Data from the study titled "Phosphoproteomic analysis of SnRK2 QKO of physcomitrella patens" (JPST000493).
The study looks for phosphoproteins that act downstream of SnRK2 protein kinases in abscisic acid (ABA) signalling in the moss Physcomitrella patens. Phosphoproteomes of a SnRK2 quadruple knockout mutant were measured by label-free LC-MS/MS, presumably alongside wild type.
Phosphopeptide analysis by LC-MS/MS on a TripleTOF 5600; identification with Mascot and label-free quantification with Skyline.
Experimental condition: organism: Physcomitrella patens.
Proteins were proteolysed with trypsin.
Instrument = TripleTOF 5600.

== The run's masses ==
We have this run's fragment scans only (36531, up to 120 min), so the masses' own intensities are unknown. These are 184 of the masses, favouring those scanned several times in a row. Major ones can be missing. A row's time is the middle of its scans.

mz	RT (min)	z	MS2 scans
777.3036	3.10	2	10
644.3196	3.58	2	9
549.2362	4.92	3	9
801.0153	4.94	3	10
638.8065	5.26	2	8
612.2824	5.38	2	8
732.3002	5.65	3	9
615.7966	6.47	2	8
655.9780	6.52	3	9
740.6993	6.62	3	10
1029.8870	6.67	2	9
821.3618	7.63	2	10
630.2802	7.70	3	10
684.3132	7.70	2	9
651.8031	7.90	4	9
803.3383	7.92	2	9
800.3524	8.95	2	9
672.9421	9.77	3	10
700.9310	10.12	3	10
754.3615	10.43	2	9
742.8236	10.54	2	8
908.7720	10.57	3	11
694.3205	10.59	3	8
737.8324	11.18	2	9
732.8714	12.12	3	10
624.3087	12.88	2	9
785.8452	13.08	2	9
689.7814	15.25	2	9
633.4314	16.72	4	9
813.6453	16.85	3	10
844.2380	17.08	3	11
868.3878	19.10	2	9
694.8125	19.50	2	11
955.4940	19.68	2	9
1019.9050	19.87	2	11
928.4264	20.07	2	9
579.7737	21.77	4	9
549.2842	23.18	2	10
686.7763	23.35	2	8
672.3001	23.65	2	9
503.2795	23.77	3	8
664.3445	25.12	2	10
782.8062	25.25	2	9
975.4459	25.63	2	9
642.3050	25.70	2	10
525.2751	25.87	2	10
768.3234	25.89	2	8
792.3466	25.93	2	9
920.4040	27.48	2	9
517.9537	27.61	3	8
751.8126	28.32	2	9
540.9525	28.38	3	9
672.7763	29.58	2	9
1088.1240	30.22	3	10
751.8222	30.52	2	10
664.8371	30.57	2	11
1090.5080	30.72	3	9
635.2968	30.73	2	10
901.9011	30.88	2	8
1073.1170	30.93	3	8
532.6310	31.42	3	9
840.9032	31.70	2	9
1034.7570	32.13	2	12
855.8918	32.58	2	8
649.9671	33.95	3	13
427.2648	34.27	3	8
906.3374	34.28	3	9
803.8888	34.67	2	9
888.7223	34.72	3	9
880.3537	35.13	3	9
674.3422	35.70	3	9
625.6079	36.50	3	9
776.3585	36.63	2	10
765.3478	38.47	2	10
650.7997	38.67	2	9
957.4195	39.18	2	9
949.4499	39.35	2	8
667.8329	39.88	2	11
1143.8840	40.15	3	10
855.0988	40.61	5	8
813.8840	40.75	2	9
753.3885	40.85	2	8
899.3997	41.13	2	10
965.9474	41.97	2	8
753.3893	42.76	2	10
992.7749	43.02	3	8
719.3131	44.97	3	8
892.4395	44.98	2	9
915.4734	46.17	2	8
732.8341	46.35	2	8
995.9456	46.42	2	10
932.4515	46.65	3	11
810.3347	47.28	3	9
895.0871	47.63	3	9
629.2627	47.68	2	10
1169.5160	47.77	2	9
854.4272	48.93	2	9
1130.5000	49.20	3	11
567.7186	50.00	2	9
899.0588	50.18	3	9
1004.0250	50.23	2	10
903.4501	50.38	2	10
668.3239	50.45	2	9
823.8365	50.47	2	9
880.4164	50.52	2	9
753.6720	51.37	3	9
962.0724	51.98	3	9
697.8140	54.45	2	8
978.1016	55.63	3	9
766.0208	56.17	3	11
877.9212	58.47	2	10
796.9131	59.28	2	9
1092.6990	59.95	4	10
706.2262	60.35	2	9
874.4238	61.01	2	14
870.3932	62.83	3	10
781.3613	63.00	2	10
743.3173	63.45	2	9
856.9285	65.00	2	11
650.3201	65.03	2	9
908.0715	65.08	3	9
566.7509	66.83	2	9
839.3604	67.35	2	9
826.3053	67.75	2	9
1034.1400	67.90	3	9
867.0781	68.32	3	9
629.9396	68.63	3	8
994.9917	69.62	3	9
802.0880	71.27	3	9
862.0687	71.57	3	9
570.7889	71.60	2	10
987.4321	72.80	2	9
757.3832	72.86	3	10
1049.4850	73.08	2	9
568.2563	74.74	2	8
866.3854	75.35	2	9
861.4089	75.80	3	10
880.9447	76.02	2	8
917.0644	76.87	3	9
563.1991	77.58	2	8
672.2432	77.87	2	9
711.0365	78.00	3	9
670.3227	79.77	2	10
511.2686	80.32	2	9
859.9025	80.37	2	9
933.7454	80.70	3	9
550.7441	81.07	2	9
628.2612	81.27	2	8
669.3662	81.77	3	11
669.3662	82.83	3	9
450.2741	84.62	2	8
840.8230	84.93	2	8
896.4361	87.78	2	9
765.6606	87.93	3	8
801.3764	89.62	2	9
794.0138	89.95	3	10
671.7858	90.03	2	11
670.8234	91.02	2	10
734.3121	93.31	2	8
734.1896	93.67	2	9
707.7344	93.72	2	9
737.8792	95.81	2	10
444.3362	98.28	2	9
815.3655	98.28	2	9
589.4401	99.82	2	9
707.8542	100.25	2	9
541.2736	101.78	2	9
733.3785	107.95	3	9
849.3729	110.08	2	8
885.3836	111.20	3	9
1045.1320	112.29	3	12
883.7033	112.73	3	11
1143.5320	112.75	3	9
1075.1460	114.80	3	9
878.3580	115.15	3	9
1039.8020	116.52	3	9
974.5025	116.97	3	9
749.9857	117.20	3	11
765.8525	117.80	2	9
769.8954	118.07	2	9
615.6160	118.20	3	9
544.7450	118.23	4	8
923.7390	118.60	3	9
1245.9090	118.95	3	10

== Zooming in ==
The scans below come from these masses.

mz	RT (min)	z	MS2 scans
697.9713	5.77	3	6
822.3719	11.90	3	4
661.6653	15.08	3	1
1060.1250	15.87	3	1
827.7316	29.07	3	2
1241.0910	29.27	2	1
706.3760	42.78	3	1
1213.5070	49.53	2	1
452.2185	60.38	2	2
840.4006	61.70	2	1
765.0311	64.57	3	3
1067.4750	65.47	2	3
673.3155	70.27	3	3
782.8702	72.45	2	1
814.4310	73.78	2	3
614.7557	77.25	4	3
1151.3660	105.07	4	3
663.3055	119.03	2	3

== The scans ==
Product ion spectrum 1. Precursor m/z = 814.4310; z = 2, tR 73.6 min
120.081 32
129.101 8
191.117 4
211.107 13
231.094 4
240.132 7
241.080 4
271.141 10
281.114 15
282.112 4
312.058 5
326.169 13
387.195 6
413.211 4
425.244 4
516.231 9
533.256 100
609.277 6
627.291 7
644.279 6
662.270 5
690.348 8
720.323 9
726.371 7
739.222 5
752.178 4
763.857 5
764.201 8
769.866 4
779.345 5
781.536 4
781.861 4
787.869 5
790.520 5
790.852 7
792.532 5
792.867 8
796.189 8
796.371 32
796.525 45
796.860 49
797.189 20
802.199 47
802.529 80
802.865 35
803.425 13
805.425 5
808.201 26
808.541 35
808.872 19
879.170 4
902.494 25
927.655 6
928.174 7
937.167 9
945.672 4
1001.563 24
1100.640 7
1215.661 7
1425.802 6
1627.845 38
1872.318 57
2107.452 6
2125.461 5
Fragment annotation: y7 (690.348) | y8 (803.425) | y9 (902.494) | y10 (1001.563) | y11 (1100.640) | y12 (1215.661) | y14 (1425.802) | b6 (627.291) | b7 (726.371) | b3-H2O (282.112) | b6-H2O (609.277) | p-H2O²⁺ (805.425)
Putative IDs:
1) DSPLDVVVINDTGGVK [90%]

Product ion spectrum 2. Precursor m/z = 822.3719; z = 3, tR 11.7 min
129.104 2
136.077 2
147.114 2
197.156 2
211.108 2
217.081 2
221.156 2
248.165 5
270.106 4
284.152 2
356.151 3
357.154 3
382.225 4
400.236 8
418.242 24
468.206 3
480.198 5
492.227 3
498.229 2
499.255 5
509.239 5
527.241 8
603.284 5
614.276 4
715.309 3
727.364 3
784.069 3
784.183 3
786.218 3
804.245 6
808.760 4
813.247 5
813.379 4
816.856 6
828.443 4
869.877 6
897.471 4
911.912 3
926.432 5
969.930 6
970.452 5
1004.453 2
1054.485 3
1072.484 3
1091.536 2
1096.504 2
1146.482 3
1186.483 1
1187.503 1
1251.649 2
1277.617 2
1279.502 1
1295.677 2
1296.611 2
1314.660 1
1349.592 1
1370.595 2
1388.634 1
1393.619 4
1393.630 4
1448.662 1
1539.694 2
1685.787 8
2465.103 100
Fragment annotation: y1 (147.114) | y2 (248.165) | y7 (828.443) | y8²⁺ (498.229) | y9 (1096.504) | y12 (1393.630) | y15²⁺ (869.877) | y16²⁺ (926.432) | y17²⁺ (969.930) | b6 (527.241) | b7 (614.276) | b8 (727.364) | b11 (1072.484) | y1-H2O (129.104) | y8-H3PO4 (897.471) | b6-H2O (509.239) | b11-H2O (1054.485) | b16-H3PO4 (1539.694) | a6 (499.255) | p (2465.103)
Putative IDs:
1) SPGDGLSLTDEPAETS[+79.9663]PKPEETK [90%]

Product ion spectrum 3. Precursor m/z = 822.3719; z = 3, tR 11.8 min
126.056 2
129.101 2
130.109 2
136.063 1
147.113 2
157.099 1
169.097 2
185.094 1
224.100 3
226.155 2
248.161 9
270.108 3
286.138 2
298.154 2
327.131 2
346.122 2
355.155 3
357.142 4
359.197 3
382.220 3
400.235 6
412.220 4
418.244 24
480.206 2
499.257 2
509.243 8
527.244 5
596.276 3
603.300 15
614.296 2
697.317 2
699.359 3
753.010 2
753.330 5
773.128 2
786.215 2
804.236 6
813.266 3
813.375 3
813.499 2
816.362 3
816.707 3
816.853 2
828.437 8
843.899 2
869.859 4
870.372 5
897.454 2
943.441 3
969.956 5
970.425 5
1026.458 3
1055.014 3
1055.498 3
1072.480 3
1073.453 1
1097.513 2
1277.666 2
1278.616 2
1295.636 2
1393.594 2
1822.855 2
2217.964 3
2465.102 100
The same precursor as scan 2 and at about the same time. Shared peaks include that scan's b6, b11, y1, y2, y7 and y15²⁺.
Fragment annotation: y1 (147.113) | y2 (248.161) | y5 (603.300) | y7 (828.437) | y12²⁺ (697.317) | y15²⁺ (869.859) | y18²⁺ (1026.458) | b2 (185.094) | b4 (357.142) | b6 (527.244) | b10 (943.441) | b11 (1072.480) | b21 (2217.964) | y1-H2O (129.101) | y3-H2O (359.197) | y8-H3PO4 (897.454) | y12-H3PO4 (1295.636) | y13-NH3²⁺ (753.330) | b3-H2O (224.100) | b6-H2O (509.243) | b7-H2O (596.276) | a2 (157.099) | p-H2O³⁺ (816.362) | p-NH3³⁺ (816.707) | p (2465.102) | internal PGD (270.108) | internal DGL (286.138) | internal PGDG (327.131) | internal TDE (346.122)
Putative IDs:
1) SPGDGLSLTDEPAETS[+79.9663]PKPEETK [90%]
2) SPGDGLSLTDEPAET[+79.9663]SPKPEETK [5%]
Same sequence; the site is what is uncertain.

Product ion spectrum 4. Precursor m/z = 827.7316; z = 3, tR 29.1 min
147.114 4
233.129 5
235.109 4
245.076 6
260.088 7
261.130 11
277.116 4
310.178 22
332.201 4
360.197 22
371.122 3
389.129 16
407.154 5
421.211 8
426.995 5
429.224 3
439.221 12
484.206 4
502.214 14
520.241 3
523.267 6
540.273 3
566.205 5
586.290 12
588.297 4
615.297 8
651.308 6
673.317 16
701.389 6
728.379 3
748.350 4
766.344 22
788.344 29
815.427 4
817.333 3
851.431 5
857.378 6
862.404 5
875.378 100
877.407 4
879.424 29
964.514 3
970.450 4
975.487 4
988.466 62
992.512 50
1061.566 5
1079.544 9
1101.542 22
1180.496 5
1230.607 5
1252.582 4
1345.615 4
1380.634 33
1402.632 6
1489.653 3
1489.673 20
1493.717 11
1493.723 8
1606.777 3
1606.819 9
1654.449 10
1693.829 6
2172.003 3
Fragment annotation: y1 (147.114) | y2 (310.178) | y3 (439.221) | y4 (586.290) | y5 (673.317) | y6 (788.344) | y7 (875.378) | y8 (988.466) | y9 (1101.542) | y10 (1230.607) | y11 (1345.615) | y12 (1402.632) | y13 (1489.673) | b2 (261.130) | b3 (360.197) | b4 (523.267) | b5 (651.308) | b6 (766.344) | b7 (879.424) | b8 (992.512) | b9 (1079.544) | b12 (1380.634) | b13 (1493.717) | b14 (1606.819) | b15 (1693.829) | b19 (2172.003) | y3-H2O (421.211) | y7-H2O (857.378) | y8-H2O (970.450) | b7-CH4SO (815.427) | b7-NH3 (862.404) | b8-NH3 (975.487) | a2 (233.129) | a3 (332.201) | a7 (851.431) | a8 (964.514) | internal SF (235.109) | internal DE (245.076) | internal SGD (260.088) | internal SGDE (389.129) | internal YQD (407.154) | internal YQDL (520.241)
Putative IDs:
1) M[+15.9949]LVYQDLISGDELLSDSFEYK [99%]

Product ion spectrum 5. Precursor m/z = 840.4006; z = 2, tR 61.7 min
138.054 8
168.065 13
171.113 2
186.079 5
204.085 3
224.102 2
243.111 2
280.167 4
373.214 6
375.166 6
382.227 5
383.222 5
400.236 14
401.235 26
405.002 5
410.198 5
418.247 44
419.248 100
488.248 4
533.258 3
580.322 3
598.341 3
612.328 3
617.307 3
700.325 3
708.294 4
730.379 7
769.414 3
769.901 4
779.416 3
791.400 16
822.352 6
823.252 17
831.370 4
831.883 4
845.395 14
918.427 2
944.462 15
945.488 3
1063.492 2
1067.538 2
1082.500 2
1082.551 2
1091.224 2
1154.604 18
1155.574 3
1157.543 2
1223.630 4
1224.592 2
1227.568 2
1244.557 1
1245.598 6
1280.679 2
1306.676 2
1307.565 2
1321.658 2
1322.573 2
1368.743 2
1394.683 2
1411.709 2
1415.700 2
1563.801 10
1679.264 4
Fragment annotation: y3 (373.214) | y4 (488.248) | y6 (730.379) | y7 (845.395) | y8 (944.462) | y10 (1154.604) | b2 (171.113) | b10 (1063.492) | b12 (1307.565) | y11-H3PO4 (1223.630) | y11-H3PO4²⁺ (612.328) | y13-H3PO4 (1411.709) | p-H3PO4²⁺ (791.400) | p-NH3²⁺ (831.883)
Putative IDs:
1) AVSTS[+79.9663]PIVDLEDTPR [85%]
2) AVST[+79.9663]SPIVDLEDTPR [10%]
Same sequence; the site is what is uncertain.

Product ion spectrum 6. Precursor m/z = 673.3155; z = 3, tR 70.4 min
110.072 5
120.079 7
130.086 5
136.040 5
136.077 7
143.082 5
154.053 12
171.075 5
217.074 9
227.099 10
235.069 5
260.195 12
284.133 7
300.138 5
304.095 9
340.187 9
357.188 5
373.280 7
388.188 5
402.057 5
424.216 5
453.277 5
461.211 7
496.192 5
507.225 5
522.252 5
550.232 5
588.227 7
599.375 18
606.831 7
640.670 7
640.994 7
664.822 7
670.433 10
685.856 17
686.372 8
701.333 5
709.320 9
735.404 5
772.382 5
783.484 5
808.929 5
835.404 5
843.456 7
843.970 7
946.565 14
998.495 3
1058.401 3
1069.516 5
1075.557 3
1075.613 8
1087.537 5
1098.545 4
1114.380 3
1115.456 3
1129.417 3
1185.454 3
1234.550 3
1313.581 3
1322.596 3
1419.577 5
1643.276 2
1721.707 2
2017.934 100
Fragment annotation: y2 (260.195) | y3 (373.280) | y5 (599.375) | y7 (783.484) | y8 (946.565) | y9 (1075.613) | y10²⁺ (606.831) | y12²⁺ (685.856) | y13²⁺ (735.404) | y14²⁺ (808.929) | b12 (1419.577) | y1-NH3 (130.086) | y15-H3PO4²⁺ (843.456) | b2-CH4SO (171.075) | b3-H3PO4 (304.095) | b5-H3PO4 (550.232) | p-H3PO4³⁺ (640.670) | p (2017.934) | internal PEI (340.187) | immonium H (110.072) | immonium F (120.079) | immonium Y (136.077)
Putative IDs:
1) SM[+15.9949]S[+79.9663]FVGTHEYLAPEIIK [90%]
2) S[+79.9663]M[+15.9949]SFVGTHEYLAPEIIK [10%]
Same sequence; the site is what is uncertain.

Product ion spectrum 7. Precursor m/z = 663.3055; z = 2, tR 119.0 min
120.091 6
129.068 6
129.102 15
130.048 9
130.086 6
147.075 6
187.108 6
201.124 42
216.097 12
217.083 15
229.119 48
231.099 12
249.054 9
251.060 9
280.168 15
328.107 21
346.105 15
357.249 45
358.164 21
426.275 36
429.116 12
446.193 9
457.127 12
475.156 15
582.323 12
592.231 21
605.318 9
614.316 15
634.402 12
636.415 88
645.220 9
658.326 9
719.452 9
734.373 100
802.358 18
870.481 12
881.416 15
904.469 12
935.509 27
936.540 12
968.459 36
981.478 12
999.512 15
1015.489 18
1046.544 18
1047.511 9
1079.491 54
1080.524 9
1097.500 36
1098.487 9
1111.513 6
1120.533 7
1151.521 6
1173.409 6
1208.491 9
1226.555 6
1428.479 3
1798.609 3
Fragment annotation: y3 (357.249) | y6 (734.373) | y7 (881.416) | y8 (968.459) | y9 (1097.500) | y10 (1226.555) | b2 (229.119) | b3 (358.164) | b5 (592.231) | b7 (802.358) | y1-H2O (129.102) | y1-NH3 (130.086) | y4-H3PO4 (426.275) | y6-H3PO4 (636.415) | y8-H3PO4 (870.481) | y9-H3PO4 (999.512) | y9-H2O (1079.491) | a2 (201.124) | p-H3PO4²⁺ (614.316) | internal ES (217.083)
Putative IDs:
1) VEESM[+15.9949]PLS[+79.9663]PLK [99%]

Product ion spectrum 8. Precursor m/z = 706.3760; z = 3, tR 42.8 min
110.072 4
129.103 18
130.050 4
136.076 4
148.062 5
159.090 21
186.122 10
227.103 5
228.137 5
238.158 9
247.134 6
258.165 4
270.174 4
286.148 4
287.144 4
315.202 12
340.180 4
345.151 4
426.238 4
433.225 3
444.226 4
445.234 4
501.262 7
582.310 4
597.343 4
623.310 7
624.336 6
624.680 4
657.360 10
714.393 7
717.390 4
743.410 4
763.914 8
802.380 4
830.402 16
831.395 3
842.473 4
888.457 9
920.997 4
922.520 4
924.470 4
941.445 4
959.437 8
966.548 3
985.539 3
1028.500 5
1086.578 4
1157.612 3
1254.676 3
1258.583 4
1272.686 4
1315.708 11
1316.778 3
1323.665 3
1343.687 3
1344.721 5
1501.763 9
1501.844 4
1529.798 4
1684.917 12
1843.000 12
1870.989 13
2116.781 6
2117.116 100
Fragment annotation: y1 (148.062) | y8 (924.470) | y11 (1323.665) | y15²⁺ (888.457) | b10²⁺ (597.343) | b12²⁺ (714.393) | b13²⁺ (763.914) | b15 (1684.917) | b16 (1870.989) | b17²⁺ (985.539) | y1-H2O (130.050) | b11-H2O (1272.686) | a2 (186.122) | a16 (1843.000) | p (2117.116) | internal VSAW (444.226) | immonium H (110.072) | immonium W (159.090)
Putative IDs:
1) NVKPELLENRPHVSAWVE [85%]

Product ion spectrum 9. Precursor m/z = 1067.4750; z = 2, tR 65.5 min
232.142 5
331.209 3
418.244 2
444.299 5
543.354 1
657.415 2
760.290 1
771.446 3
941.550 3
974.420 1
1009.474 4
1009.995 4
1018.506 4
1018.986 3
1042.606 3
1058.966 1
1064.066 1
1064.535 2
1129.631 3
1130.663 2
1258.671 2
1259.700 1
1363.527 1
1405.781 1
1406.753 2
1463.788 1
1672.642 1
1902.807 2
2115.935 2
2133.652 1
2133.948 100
Fragment annotation: y2 (232.142) | y3 (331.209) | y4 (444.299) | y5 (543.354) | y6 (657.415) | y7 (771.446) | y9 (941.550) | y10 (1042.606) | y11 (1129.631) | y12 (1258.671) | b14 (1363.527) | b19 (1902.807) | b17-H2O (1672.642) | p-H3PO4²⁺ (1018.506) | p-NH3²⁺ (1058.966) | p (2133.948)
Putative IDs:
1) GESSSS[+79.9663]GGFESTGLNNVIVGR [30%]
2) GESSS[+79.9663]SGGFESTGLNNVIVGR [30%]
3) GESS[+79.9663]SSGGFESTGLNNVIVGR [25%]
4) GES[+79.9663]SSSGGFESTGLNNVIVGR [15%]
Same sequence; the site is what is uncertain.

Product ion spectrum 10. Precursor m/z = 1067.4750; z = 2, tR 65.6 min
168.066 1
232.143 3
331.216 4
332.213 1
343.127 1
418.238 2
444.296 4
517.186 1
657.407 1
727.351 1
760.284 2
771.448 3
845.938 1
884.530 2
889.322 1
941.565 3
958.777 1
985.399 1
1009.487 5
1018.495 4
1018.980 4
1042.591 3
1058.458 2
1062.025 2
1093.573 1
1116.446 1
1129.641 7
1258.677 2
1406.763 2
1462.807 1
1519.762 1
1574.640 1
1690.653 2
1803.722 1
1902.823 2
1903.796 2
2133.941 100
Fragment annotation: y2 (232.143) | y4 (444.296) | y6 (657.407) | y7 (771.448) | y8 (884.530) | y9 (941.565) | y10 (1042.591) | y11 (1129.641) | y12 (1258.677) | y15 (1519.762) | b17 (1690.653) | b18 (1803.722) | b19 (1902.823) | b4-H2O (343.127) | b6-H3PO4 (517.186) | p-H3PO4²⁺ (1018.495) | p-H2O²⁺ (1058.458) | p (2133.941)
Putative IDs:
1) GESSSS[+79.9663]GGFESTGLNNVIVGR [30%]
2) GESS[+79.9663]SSGGFESTGLNNVIVGR [30%]
3) GESSS[+79.9663]SGGFESTGLNNVIVGR [20%]
4) GES[+79.9663]SSSGGFESTGLNNVIVGR [15%]
Same sequence; the site is what is uncertain.

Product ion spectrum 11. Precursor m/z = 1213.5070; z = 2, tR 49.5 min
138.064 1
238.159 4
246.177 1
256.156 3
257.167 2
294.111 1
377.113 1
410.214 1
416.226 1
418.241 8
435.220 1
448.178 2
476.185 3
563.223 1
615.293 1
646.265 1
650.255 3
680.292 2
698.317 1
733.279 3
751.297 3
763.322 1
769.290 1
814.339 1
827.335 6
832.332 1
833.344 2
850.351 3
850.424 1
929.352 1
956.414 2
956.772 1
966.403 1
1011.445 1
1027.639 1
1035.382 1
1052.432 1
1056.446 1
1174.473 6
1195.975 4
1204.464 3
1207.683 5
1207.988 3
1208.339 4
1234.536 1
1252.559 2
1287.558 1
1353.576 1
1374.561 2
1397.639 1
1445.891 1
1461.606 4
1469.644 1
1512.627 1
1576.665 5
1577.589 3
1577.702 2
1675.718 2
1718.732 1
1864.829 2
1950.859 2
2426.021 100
Fragment annotation: y2 (246.177) | y7 (827.335) | y10 (1174.473) | y11 (1287.558) | y13 (1461.606) | y14 (1576.665) | y15 (1675.718) | y18 (1950.859) | b3 (377.113) | b4 (476.185) | b5 (563.223) | b6 (650.255) | b7 (751.297) | b8 (850.351) | b10 (1052.432) | b12 (1252.559) | b13 (1353.576) | y13-CH4SO (1397.639) | b7-H2O (733.279) | b12-H2O (1234.536) | p (2426.021)
Putative IDs:
1) C[+57.0215]TDVSSTVDSSLTM[+15.9949]VMGDDM[+31.9898]VK [40%]
2) C[+57.0215]TDVSSTVDSSLTM[+15.9949]VM[+31.9898]GDDMVK [30%]
3) C[+57.0215]TDVSSTVDSSLTMVM[+31.9898]GDDM[+15.9949]VK [15%]
Same sequence; the site is what is uncertain.

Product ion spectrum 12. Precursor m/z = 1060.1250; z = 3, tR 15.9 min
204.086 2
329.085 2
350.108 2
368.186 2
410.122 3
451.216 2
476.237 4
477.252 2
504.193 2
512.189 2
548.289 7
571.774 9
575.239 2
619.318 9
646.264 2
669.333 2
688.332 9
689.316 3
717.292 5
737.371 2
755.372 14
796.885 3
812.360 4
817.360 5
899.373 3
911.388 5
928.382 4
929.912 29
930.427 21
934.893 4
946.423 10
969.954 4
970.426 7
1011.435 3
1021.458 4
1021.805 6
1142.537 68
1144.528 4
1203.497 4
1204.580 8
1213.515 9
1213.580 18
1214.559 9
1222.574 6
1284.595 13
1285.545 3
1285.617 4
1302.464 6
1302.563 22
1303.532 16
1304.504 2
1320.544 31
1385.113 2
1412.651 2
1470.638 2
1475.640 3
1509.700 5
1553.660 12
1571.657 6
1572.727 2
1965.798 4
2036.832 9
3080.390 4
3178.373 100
Fragment annotation: y4 (476.237) | y6 (688.332) | y7 (817.360) | y8 (946.423) | y10 (1142.537) | y10²⁺ (571.774) | y11 (1213.580) | y12 (1284.595) | y14 (1412.651) | y15 (1509.700) | y15²⁺ (755.372) | y18²⁺ (929.912) | y26²⁺ (1385.113) | y27²⁺ (1475.640) | b11 (1320.544) | b18 (1965.798) | b19 (2036.832) | y13-H2O²⁺ (669.333) | y16-H3PO4²⁺ (796.885) | y19-H2O²⁺ (970.426) | b11-H3PO4 (1222.574) | b11-NH3 (1303.532) | b13-H2O (1470.638) | b14-H3PO4 (1571.657) | b24-H2O²⁺ (1285.545) | p (3178.373) | internal PAT[+79.9663] (350.108)
Putative IDs:
1) EVT[+79.9663]PEANREDVPAT[+79.9663]PGAAAPVEEPDTAER [90%]

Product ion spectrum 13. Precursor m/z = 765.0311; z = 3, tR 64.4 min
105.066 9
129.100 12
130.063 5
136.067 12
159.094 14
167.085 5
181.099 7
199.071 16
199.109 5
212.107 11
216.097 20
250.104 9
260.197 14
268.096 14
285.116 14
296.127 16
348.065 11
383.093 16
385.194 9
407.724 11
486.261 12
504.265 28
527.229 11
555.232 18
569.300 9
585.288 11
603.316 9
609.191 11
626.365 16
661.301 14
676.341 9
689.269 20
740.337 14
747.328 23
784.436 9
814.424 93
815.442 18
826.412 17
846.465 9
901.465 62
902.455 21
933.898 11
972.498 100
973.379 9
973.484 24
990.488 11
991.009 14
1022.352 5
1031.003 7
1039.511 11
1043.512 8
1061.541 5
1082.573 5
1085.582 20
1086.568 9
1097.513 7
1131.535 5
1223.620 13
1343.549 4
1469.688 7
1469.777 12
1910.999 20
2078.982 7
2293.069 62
Fragment annotation: y2 (260.197) | y4 (504.265) | y7 (814.424) | y7²⁺ (407.724) | y8 (901.465) | y9 (972.498) | y10 (1085.582) | y13 (1469.777) | y17 (1910.999) | y18²⁺ (1039.511) | b2 (216.097) | b3 (383.093) | b5 (609.191) | b11²⁺ (661.301) | b13²⁺ (740.337) | y4-H2O (486.261) | y18-H3PO4²⁺ (990.488) | b2-NH3 (199.071) | b3-H3PO4 (285.116) | b11-H3PO4 (1223.620) | p (2293.069) | internal PT-H2O (181.099) | internal PT (199.109) | immonium W (159.094)
Putative IDs:
1) SQS[+79.9663]PESKPTWLASPNVEDLK [98%]

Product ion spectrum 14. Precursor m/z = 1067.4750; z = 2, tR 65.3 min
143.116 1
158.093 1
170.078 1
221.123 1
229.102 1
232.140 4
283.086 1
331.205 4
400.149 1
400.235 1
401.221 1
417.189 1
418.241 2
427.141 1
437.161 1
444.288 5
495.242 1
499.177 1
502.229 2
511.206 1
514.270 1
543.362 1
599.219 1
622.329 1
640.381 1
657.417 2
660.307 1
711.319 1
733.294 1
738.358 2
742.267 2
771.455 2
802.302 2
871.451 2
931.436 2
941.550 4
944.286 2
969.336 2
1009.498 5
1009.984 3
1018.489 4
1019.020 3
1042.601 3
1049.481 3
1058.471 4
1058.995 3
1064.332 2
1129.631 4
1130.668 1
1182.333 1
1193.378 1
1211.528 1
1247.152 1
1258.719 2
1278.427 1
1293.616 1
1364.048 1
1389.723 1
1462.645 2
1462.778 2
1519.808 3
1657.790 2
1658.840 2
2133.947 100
Fragment annotation: y2 (232.140) | y3 (331.205) | y4 (444.288) | y5 (543.362) | y6 (657.417) | y7 (771.455) | y9 (941.550) | y10 (1042.601) | y11 (1129.631) | y14 (1462.778) | y15 (1519.808) | b12 (1193.378) | y1-NH3 (158.093) | y6-NH3 (640.381) | p-H3PO4²⁺ (1018.489) | p-H2O²⁺ (1058.471) | p (2133.947)
Putative IDs:
1) GESSS[+79.9663]SGGFESTGLNNVIVGR [30%]
2) GESSSS[+79.9663]GGFESTGLNNVIVGR [25%]
3) GESS[+79.9663]SSGGFESTGLNNVIVGR [25%]
4) GES[+79.9663]SSSGGFESTGLNNVIVGR [15%]
Same sequence; the site is what is uncertain.

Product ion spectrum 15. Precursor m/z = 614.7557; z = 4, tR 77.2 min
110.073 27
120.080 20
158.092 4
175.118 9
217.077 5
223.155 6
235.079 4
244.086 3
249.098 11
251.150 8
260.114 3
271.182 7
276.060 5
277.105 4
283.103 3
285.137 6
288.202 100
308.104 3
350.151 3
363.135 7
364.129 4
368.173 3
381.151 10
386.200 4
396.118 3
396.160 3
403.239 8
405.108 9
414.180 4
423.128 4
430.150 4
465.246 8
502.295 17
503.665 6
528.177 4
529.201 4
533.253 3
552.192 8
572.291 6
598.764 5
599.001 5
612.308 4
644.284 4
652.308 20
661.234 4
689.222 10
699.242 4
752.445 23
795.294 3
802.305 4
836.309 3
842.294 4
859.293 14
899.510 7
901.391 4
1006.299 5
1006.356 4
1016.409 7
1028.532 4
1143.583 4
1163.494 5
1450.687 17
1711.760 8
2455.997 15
Fragment annotation: y1 (175.118) | y2 (288.202) | y4 (502.295) | y6 (752.445) | y7 (899.510) | y8 (1028.532) | y9 (1143.583) | y9²⁺ (572.291) | y10²⁺ (652.308) | y11 (1450.687) | y12³⁺ (533.253) | b3 (381.151) | b4 (528.177) | b7 (859.293) | b7²⁺ (430.150) | b8²⁺ (503.665) | y1-NH3 (158.092) | y3-NH3 (386.200) | b3-H2O (363.135) | b3-NH3 (364.129) | b7-CH4SO (795.294) | p (2455.997) | internal HL-CO (223.155) | internal HL (251.150) | internal FC[+57.0215] (308.104) | internal C[+57.0215]DE (405.108) | internal EFH (414.180) | internal HLVD (465.246) | internal DEFH (529.201) | immonium H (110.073) | immonium F (120.080)
Putative IDs:
1) NEHM[+15.9949]SEDM[+15.9949]FC[+57.0215]DEFHLVDLR [99%]

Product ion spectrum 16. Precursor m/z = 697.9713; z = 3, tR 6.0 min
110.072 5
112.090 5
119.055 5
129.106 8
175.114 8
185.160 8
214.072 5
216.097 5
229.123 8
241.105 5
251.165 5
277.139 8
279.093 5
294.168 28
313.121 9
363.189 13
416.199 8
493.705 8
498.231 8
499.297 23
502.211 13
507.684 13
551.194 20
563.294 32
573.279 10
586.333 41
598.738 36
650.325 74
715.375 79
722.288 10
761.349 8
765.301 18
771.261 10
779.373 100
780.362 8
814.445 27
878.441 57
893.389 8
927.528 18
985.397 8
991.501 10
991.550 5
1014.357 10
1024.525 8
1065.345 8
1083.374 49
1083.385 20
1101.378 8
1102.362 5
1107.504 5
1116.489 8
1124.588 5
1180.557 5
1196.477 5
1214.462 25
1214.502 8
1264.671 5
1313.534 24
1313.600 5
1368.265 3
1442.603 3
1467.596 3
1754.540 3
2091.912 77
Fragment annotation: y5 (563.294) | y6 (650.325) | y7 (779.373) | y8 (878.441) | b2 (294.168) | b5 (771.261) | b8 (1014.357) | b8²⁺ (507.684) | b9 (1101.378) | b9²⁺ (551.194) | b10 (1214.462) | b11 (1313.534) | b12 (1442.603) | b13²⁺ (765.301) | y5-CH4SO (499.297) | y6-CH4SO (586.333) | y7-CH4SO (715.375) | y7-H2O (761.349) | y8-CH4SO (814.445) | y9-CH4SO (927.528) | b2-NH3 (277.139) | b3-H3PO4 (363.189) | b9-H2O (1083.374) | b9-H3PO4²⁺ (502.211) | b10-H3PO4 (1116.489) | b10-H2O (1196.477) | b10-H2O²⁺ (598.738) | b15-H3PO4²⁺ (780.362) | internal SGA (216.097) | immonium H (110.072)
Putative IDs:
1) RHS[+79.9663]YM[+15.9949]GGESLVESGALM[+15.9949]R [90%]
2) RHSY[+79.9663]M[+15.9949]GGESLVESGALM[+15.9949]R [10%]
Same sequence; the site is what is uncertain.

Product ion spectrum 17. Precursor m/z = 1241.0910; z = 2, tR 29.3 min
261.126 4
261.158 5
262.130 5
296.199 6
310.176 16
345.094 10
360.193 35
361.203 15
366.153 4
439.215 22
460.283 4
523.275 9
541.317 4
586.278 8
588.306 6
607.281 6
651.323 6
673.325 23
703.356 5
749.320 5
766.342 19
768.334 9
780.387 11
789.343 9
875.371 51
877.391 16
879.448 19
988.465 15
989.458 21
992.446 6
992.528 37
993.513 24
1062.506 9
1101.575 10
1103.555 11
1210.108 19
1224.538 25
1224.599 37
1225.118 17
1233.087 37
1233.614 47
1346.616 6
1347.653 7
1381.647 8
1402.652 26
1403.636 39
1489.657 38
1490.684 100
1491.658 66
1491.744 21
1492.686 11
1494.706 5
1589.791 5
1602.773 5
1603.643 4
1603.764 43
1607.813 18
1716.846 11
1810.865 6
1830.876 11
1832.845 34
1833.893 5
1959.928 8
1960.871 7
Same neutral mass as scan 4, at another charge and at about the same time. Recurring here: scan 4's y2, y3, y4, y5, y7, y8, y12 and y13.
Fragment annotation: y2 (310.176) | y3 (439.215) | y4 (586.278) | y5 (673.325) | y7 (875.371) | y8 (988.465) | y12 (1402.652) | y13 (1489.657) | y14 (1602.773) | y16 (1830.876) | b2 (261.126) | b3 (360.193) | b5 (651.323) | b6 (766.342) | b8 (992.528) | y10-NH3²⁺ (607.281) | b3-CH4SO (296.199) | b6-NH3 (749.320) | b9-NH3 (1062.506) | b14-NH3 (1589.791)
Putative IDs:
1) M[+15.9949]LVYQDLISGDELLSDSFEYK [99%]

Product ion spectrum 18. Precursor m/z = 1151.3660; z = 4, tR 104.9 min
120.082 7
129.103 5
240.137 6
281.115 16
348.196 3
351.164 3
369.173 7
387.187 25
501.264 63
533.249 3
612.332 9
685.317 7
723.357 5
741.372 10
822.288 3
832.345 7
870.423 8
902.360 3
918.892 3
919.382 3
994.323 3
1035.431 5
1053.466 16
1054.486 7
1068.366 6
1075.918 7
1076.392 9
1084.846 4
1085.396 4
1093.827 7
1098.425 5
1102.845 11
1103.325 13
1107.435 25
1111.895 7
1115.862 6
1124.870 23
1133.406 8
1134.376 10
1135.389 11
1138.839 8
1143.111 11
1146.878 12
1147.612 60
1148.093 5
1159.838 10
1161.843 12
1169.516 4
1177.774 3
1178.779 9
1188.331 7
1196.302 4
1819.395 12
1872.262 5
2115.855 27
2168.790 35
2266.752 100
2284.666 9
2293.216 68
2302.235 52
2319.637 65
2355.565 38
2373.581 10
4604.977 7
Fragment annotation: -
Putative IDs: no reliable match

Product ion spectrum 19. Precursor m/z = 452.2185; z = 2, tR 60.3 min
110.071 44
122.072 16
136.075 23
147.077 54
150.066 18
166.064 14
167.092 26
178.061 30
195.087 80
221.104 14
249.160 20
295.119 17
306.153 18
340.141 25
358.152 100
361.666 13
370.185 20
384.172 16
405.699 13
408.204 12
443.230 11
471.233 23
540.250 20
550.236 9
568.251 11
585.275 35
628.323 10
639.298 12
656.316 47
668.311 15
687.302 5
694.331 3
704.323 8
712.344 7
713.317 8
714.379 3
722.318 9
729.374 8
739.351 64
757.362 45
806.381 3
Fragment annotation: y2 (147.077) | b2 (195.087) | b3 (358.152) | b4 (471.233) | b5 (585.275) | b6 (656.316) | b7 (757.362) | b3-H2O (340.141) | b5-NH3 (568.251) | b6-NH3 (639.298) | b7-H2O (739.351) | b7-H2O²⁺ (370.185) | b8-H2O²⁺ (405.699) | a2 (167.092) | a6 (628.323) | immonium H (110.071) | immonium Y (136.075)
Putative IDs:
1) GHYLNATAG [99%]

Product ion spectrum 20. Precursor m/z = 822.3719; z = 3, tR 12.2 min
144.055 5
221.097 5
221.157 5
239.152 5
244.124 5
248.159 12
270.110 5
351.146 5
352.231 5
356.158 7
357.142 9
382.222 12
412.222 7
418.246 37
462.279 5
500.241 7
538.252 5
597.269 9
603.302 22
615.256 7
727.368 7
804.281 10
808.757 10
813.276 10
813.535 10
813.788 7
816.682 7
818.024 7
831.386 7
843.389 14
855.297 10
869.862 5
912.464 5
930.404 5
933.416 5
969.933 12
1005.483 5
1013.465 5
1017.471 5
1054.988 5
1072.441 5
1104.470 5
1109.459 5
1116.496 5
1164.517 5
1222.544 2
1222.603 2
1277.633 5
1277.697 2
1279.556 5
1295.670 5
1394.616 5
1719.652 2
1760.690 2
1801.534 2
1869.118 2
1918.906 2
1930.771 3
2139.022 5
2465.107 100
Same precursor as scan 2. Shared peaks include scan 2's b8, y2, y15²⁺ and y17²⁺.
Fragment annotation: y2 (248.159) | y5 (603.302) | y15²⁺ (869.862) | y17²⁺ (969.933) | y19²⁺ (1054.988) | b4 (357.142) | b8 (727.368) | b21²⁺ (1109.459) | y11-NH3 (1279.556) | y12-H3PO4 (1295.670) | y18-H2O²⁺ (1017.471) | b13-H2O (1222.544) | p-NH3³⁺ (816.682) | p (2465.107) | internal PGD (270.110)
Putative IDs:
1) SPGDGLSLTDEPAETS[+79.9663]PKPEETK [75%]
2) SPGDGLSLTDEPAET[+79.9663]SPKPEETK [15%]
Same sequence; the site is what is uncertain.

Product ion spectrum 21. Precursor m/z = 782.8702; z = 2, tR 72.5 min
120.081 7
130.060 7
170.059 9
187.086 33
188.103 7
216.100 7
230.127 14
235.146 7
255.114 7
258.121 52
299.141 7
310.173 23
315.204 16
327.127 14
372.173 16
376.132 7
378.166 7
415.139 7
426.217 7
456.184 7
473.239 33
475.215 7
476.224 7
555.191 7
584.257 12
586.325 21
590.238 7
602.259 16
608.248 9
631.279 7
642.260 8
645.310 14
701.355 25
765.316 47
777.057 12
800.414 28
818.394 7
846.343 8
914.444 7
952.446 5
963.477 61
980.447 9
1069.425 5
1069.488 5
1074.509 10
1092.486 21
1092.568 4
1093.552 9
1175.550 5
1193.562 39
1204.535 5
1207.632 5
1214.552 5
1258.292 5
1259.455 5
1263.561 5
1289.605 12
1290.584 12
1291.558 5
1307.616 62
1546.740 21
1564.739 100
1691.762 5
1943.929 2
Fragment annotation: y2 (310.173) | y3 (473.239) | y4 (586.325) | y5 (701.355) | y6 (800.414) | y7 (963.477) | y9 (1193.562) | y10 (1307.616) | b2 (258.121) | b3 (372.173) | b5 (602.259) | b6 (765.316) | b9 (1092.486) | y9-H2O (1175.550) | y10-H2O (1289.605) | y10-NH3 (1290.584) | y10-H2O²⁺ (645.310) | b4-NH3 (456.184) | b5-H2O (584.257) | b9-H2O (1074.509) | a2 (230.127) | internal YVD (378.166)
Putative IDs:
1) AWNTEYVDIYYK [99%]

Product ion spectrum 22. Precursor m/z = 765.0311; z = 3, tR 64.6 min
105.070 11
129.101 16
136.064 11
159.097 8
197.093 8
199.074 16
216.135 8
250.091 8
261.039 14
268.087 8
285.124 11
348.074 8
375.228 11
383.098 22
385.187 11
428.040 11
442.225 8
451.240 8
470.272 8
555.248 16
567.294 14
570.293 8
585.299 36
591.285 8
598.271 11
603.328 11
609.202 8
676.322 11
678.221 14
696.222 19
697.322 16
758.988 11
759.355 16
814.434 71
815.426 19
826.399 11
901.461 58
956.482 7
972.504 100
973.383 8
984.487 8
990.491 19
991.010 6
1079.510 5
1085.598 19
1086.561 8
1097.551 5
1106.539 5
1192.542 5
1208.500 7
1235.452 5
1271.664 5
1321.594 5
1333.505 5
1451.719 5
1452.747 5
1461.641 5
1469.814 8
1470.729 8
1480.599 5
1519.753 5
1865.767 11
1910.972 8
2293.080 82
The same precursor as scan 13 and at about the same time. Recurring here: scan 13's b3, b5, y7, y8, y9, y10 and y17.
Fragment annotation: y3 (375.228) | y5 (603.328) | y7 (814.434) | y8 (901.461) | y8²⁺ (451.240) | y9 (972.504) | y10 (1085.598) | y11 (1271.664) | y17 (1910.972) | b3 (383.098) | b5 (609.202) | b6 (696.222) | b10 (1208.500) | b11 (1321.594) | y8-H2O²⁺ (442.225) | y13-NH3 (1452.747) | y18-H3PO4²⁺ (990.491) | b2-NH3 (199.074) | b3-H3PO4 (285.124) | b6-H2O (678.221) | b13-H2O (1461.641) | p-NH3³⁺ (759.355) | p (2293.080) | internal SK (216.135) | internal PTW (385.187)
Putative IDs:
1) SQS[+79.9663]PESKPTWLASPNVEDLK [85%]
2) S[+79.9663]QSPESKPTWLASPNVEDLK [15%]
Same sequence; the site is what is uncertain.

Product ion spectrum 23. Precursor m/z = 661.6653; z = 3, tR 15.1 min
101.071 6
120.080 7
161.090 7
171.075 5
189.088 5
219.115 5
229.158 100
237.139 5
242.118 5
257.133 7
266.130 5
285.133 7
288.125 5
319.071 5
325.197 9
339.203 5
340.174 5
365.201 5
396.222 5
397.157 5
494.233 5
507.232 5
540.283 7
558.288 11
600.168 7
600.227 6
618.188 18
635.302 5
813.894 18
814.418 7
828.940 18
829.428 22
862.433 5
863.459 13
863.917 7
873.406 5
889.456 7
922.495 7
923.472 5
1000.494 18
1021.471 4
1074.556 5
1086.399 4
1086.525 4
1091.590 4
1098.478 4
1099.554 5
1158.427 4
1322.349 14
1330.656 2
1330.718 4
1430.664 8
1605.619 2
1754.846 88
Fragment annotation: y2 (229.158) | y15²⁺ (862.433) | b2 (189.088) | b6 (558.288) | b9 (922.495) | b13 (1430.664) | b15²⁺ (813.894) | b16 (1754.846) | y3-H2O (339.203) | y10-H3PO4 (1091.590) | y16-NH3²⁺ (889.456) | b2-H2O (171.075) | b3-H2O (242.118) | b6-H2O (540.283) | b16-H3PO4²⁺ (828.940) | a2 (161.090) | immonium Q (101.071)
Putative IDs:
1) TSAGQLVHQNS[+79.9663]RAPVQPL [90%]

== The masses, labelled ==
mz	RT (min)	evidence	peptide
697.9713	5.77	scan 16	RHS[+79.9663]YM[+15.9949]GGESLVESGALM[+15.9949]R (site uncertain)
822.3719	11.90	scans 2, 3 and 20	SPGDGLSLTDEPAETS[+79.9663]PKPEETK (site uncertain)
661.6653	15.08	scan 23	TSAGQLVHQNS[+79.9663]RAPVQPL
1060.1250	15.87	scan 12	EVT[+79.9663]PEANREDVPAT[+79.9663]PGAAAPVEEPDTAER
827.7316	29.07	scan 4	M[+15.9949]LVYQDLISGDELLSDSFEYK
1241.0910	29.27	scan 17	M[+15.9949]LVYQDLISGDELLSDSFEYK
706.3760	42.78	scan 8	NVKPELLENRPHVSAWVE
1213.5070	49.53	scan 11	C[+57.0215]TDVSSTVDSSLTM[+15.9949]VMGDDM[+31.9898]VK (site uncertain)
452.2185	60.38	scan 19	GHYLNATAG
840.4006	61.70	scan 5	AVSTS[+79.9663]PIVDLEDTPR (site uncertain)
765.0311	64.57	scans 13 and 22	SQS[+79.9663]PESKPTWLASPNVEDLK
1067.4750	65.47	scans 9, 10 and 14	GESSS[+79.9663]SGGFESTGLNNVIVGR (site uncertain)
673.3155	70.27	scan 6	SM[+15.9949]S[+79.9663]FVGTHEYLAPEIIK (site uncertain)
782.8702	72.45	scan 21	AWNTEYVDIYYK
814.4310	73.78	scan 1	DSPLDVVVINDTGGVK
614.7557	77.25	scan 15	NEHM[+15.9949]SEDM[+15.9949]FC[+57.0215]DEFHLVDLR
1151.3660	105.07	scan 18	unlabelled
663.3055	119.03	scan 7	VEESM[+15.9949]PLS[+79.9663]PLK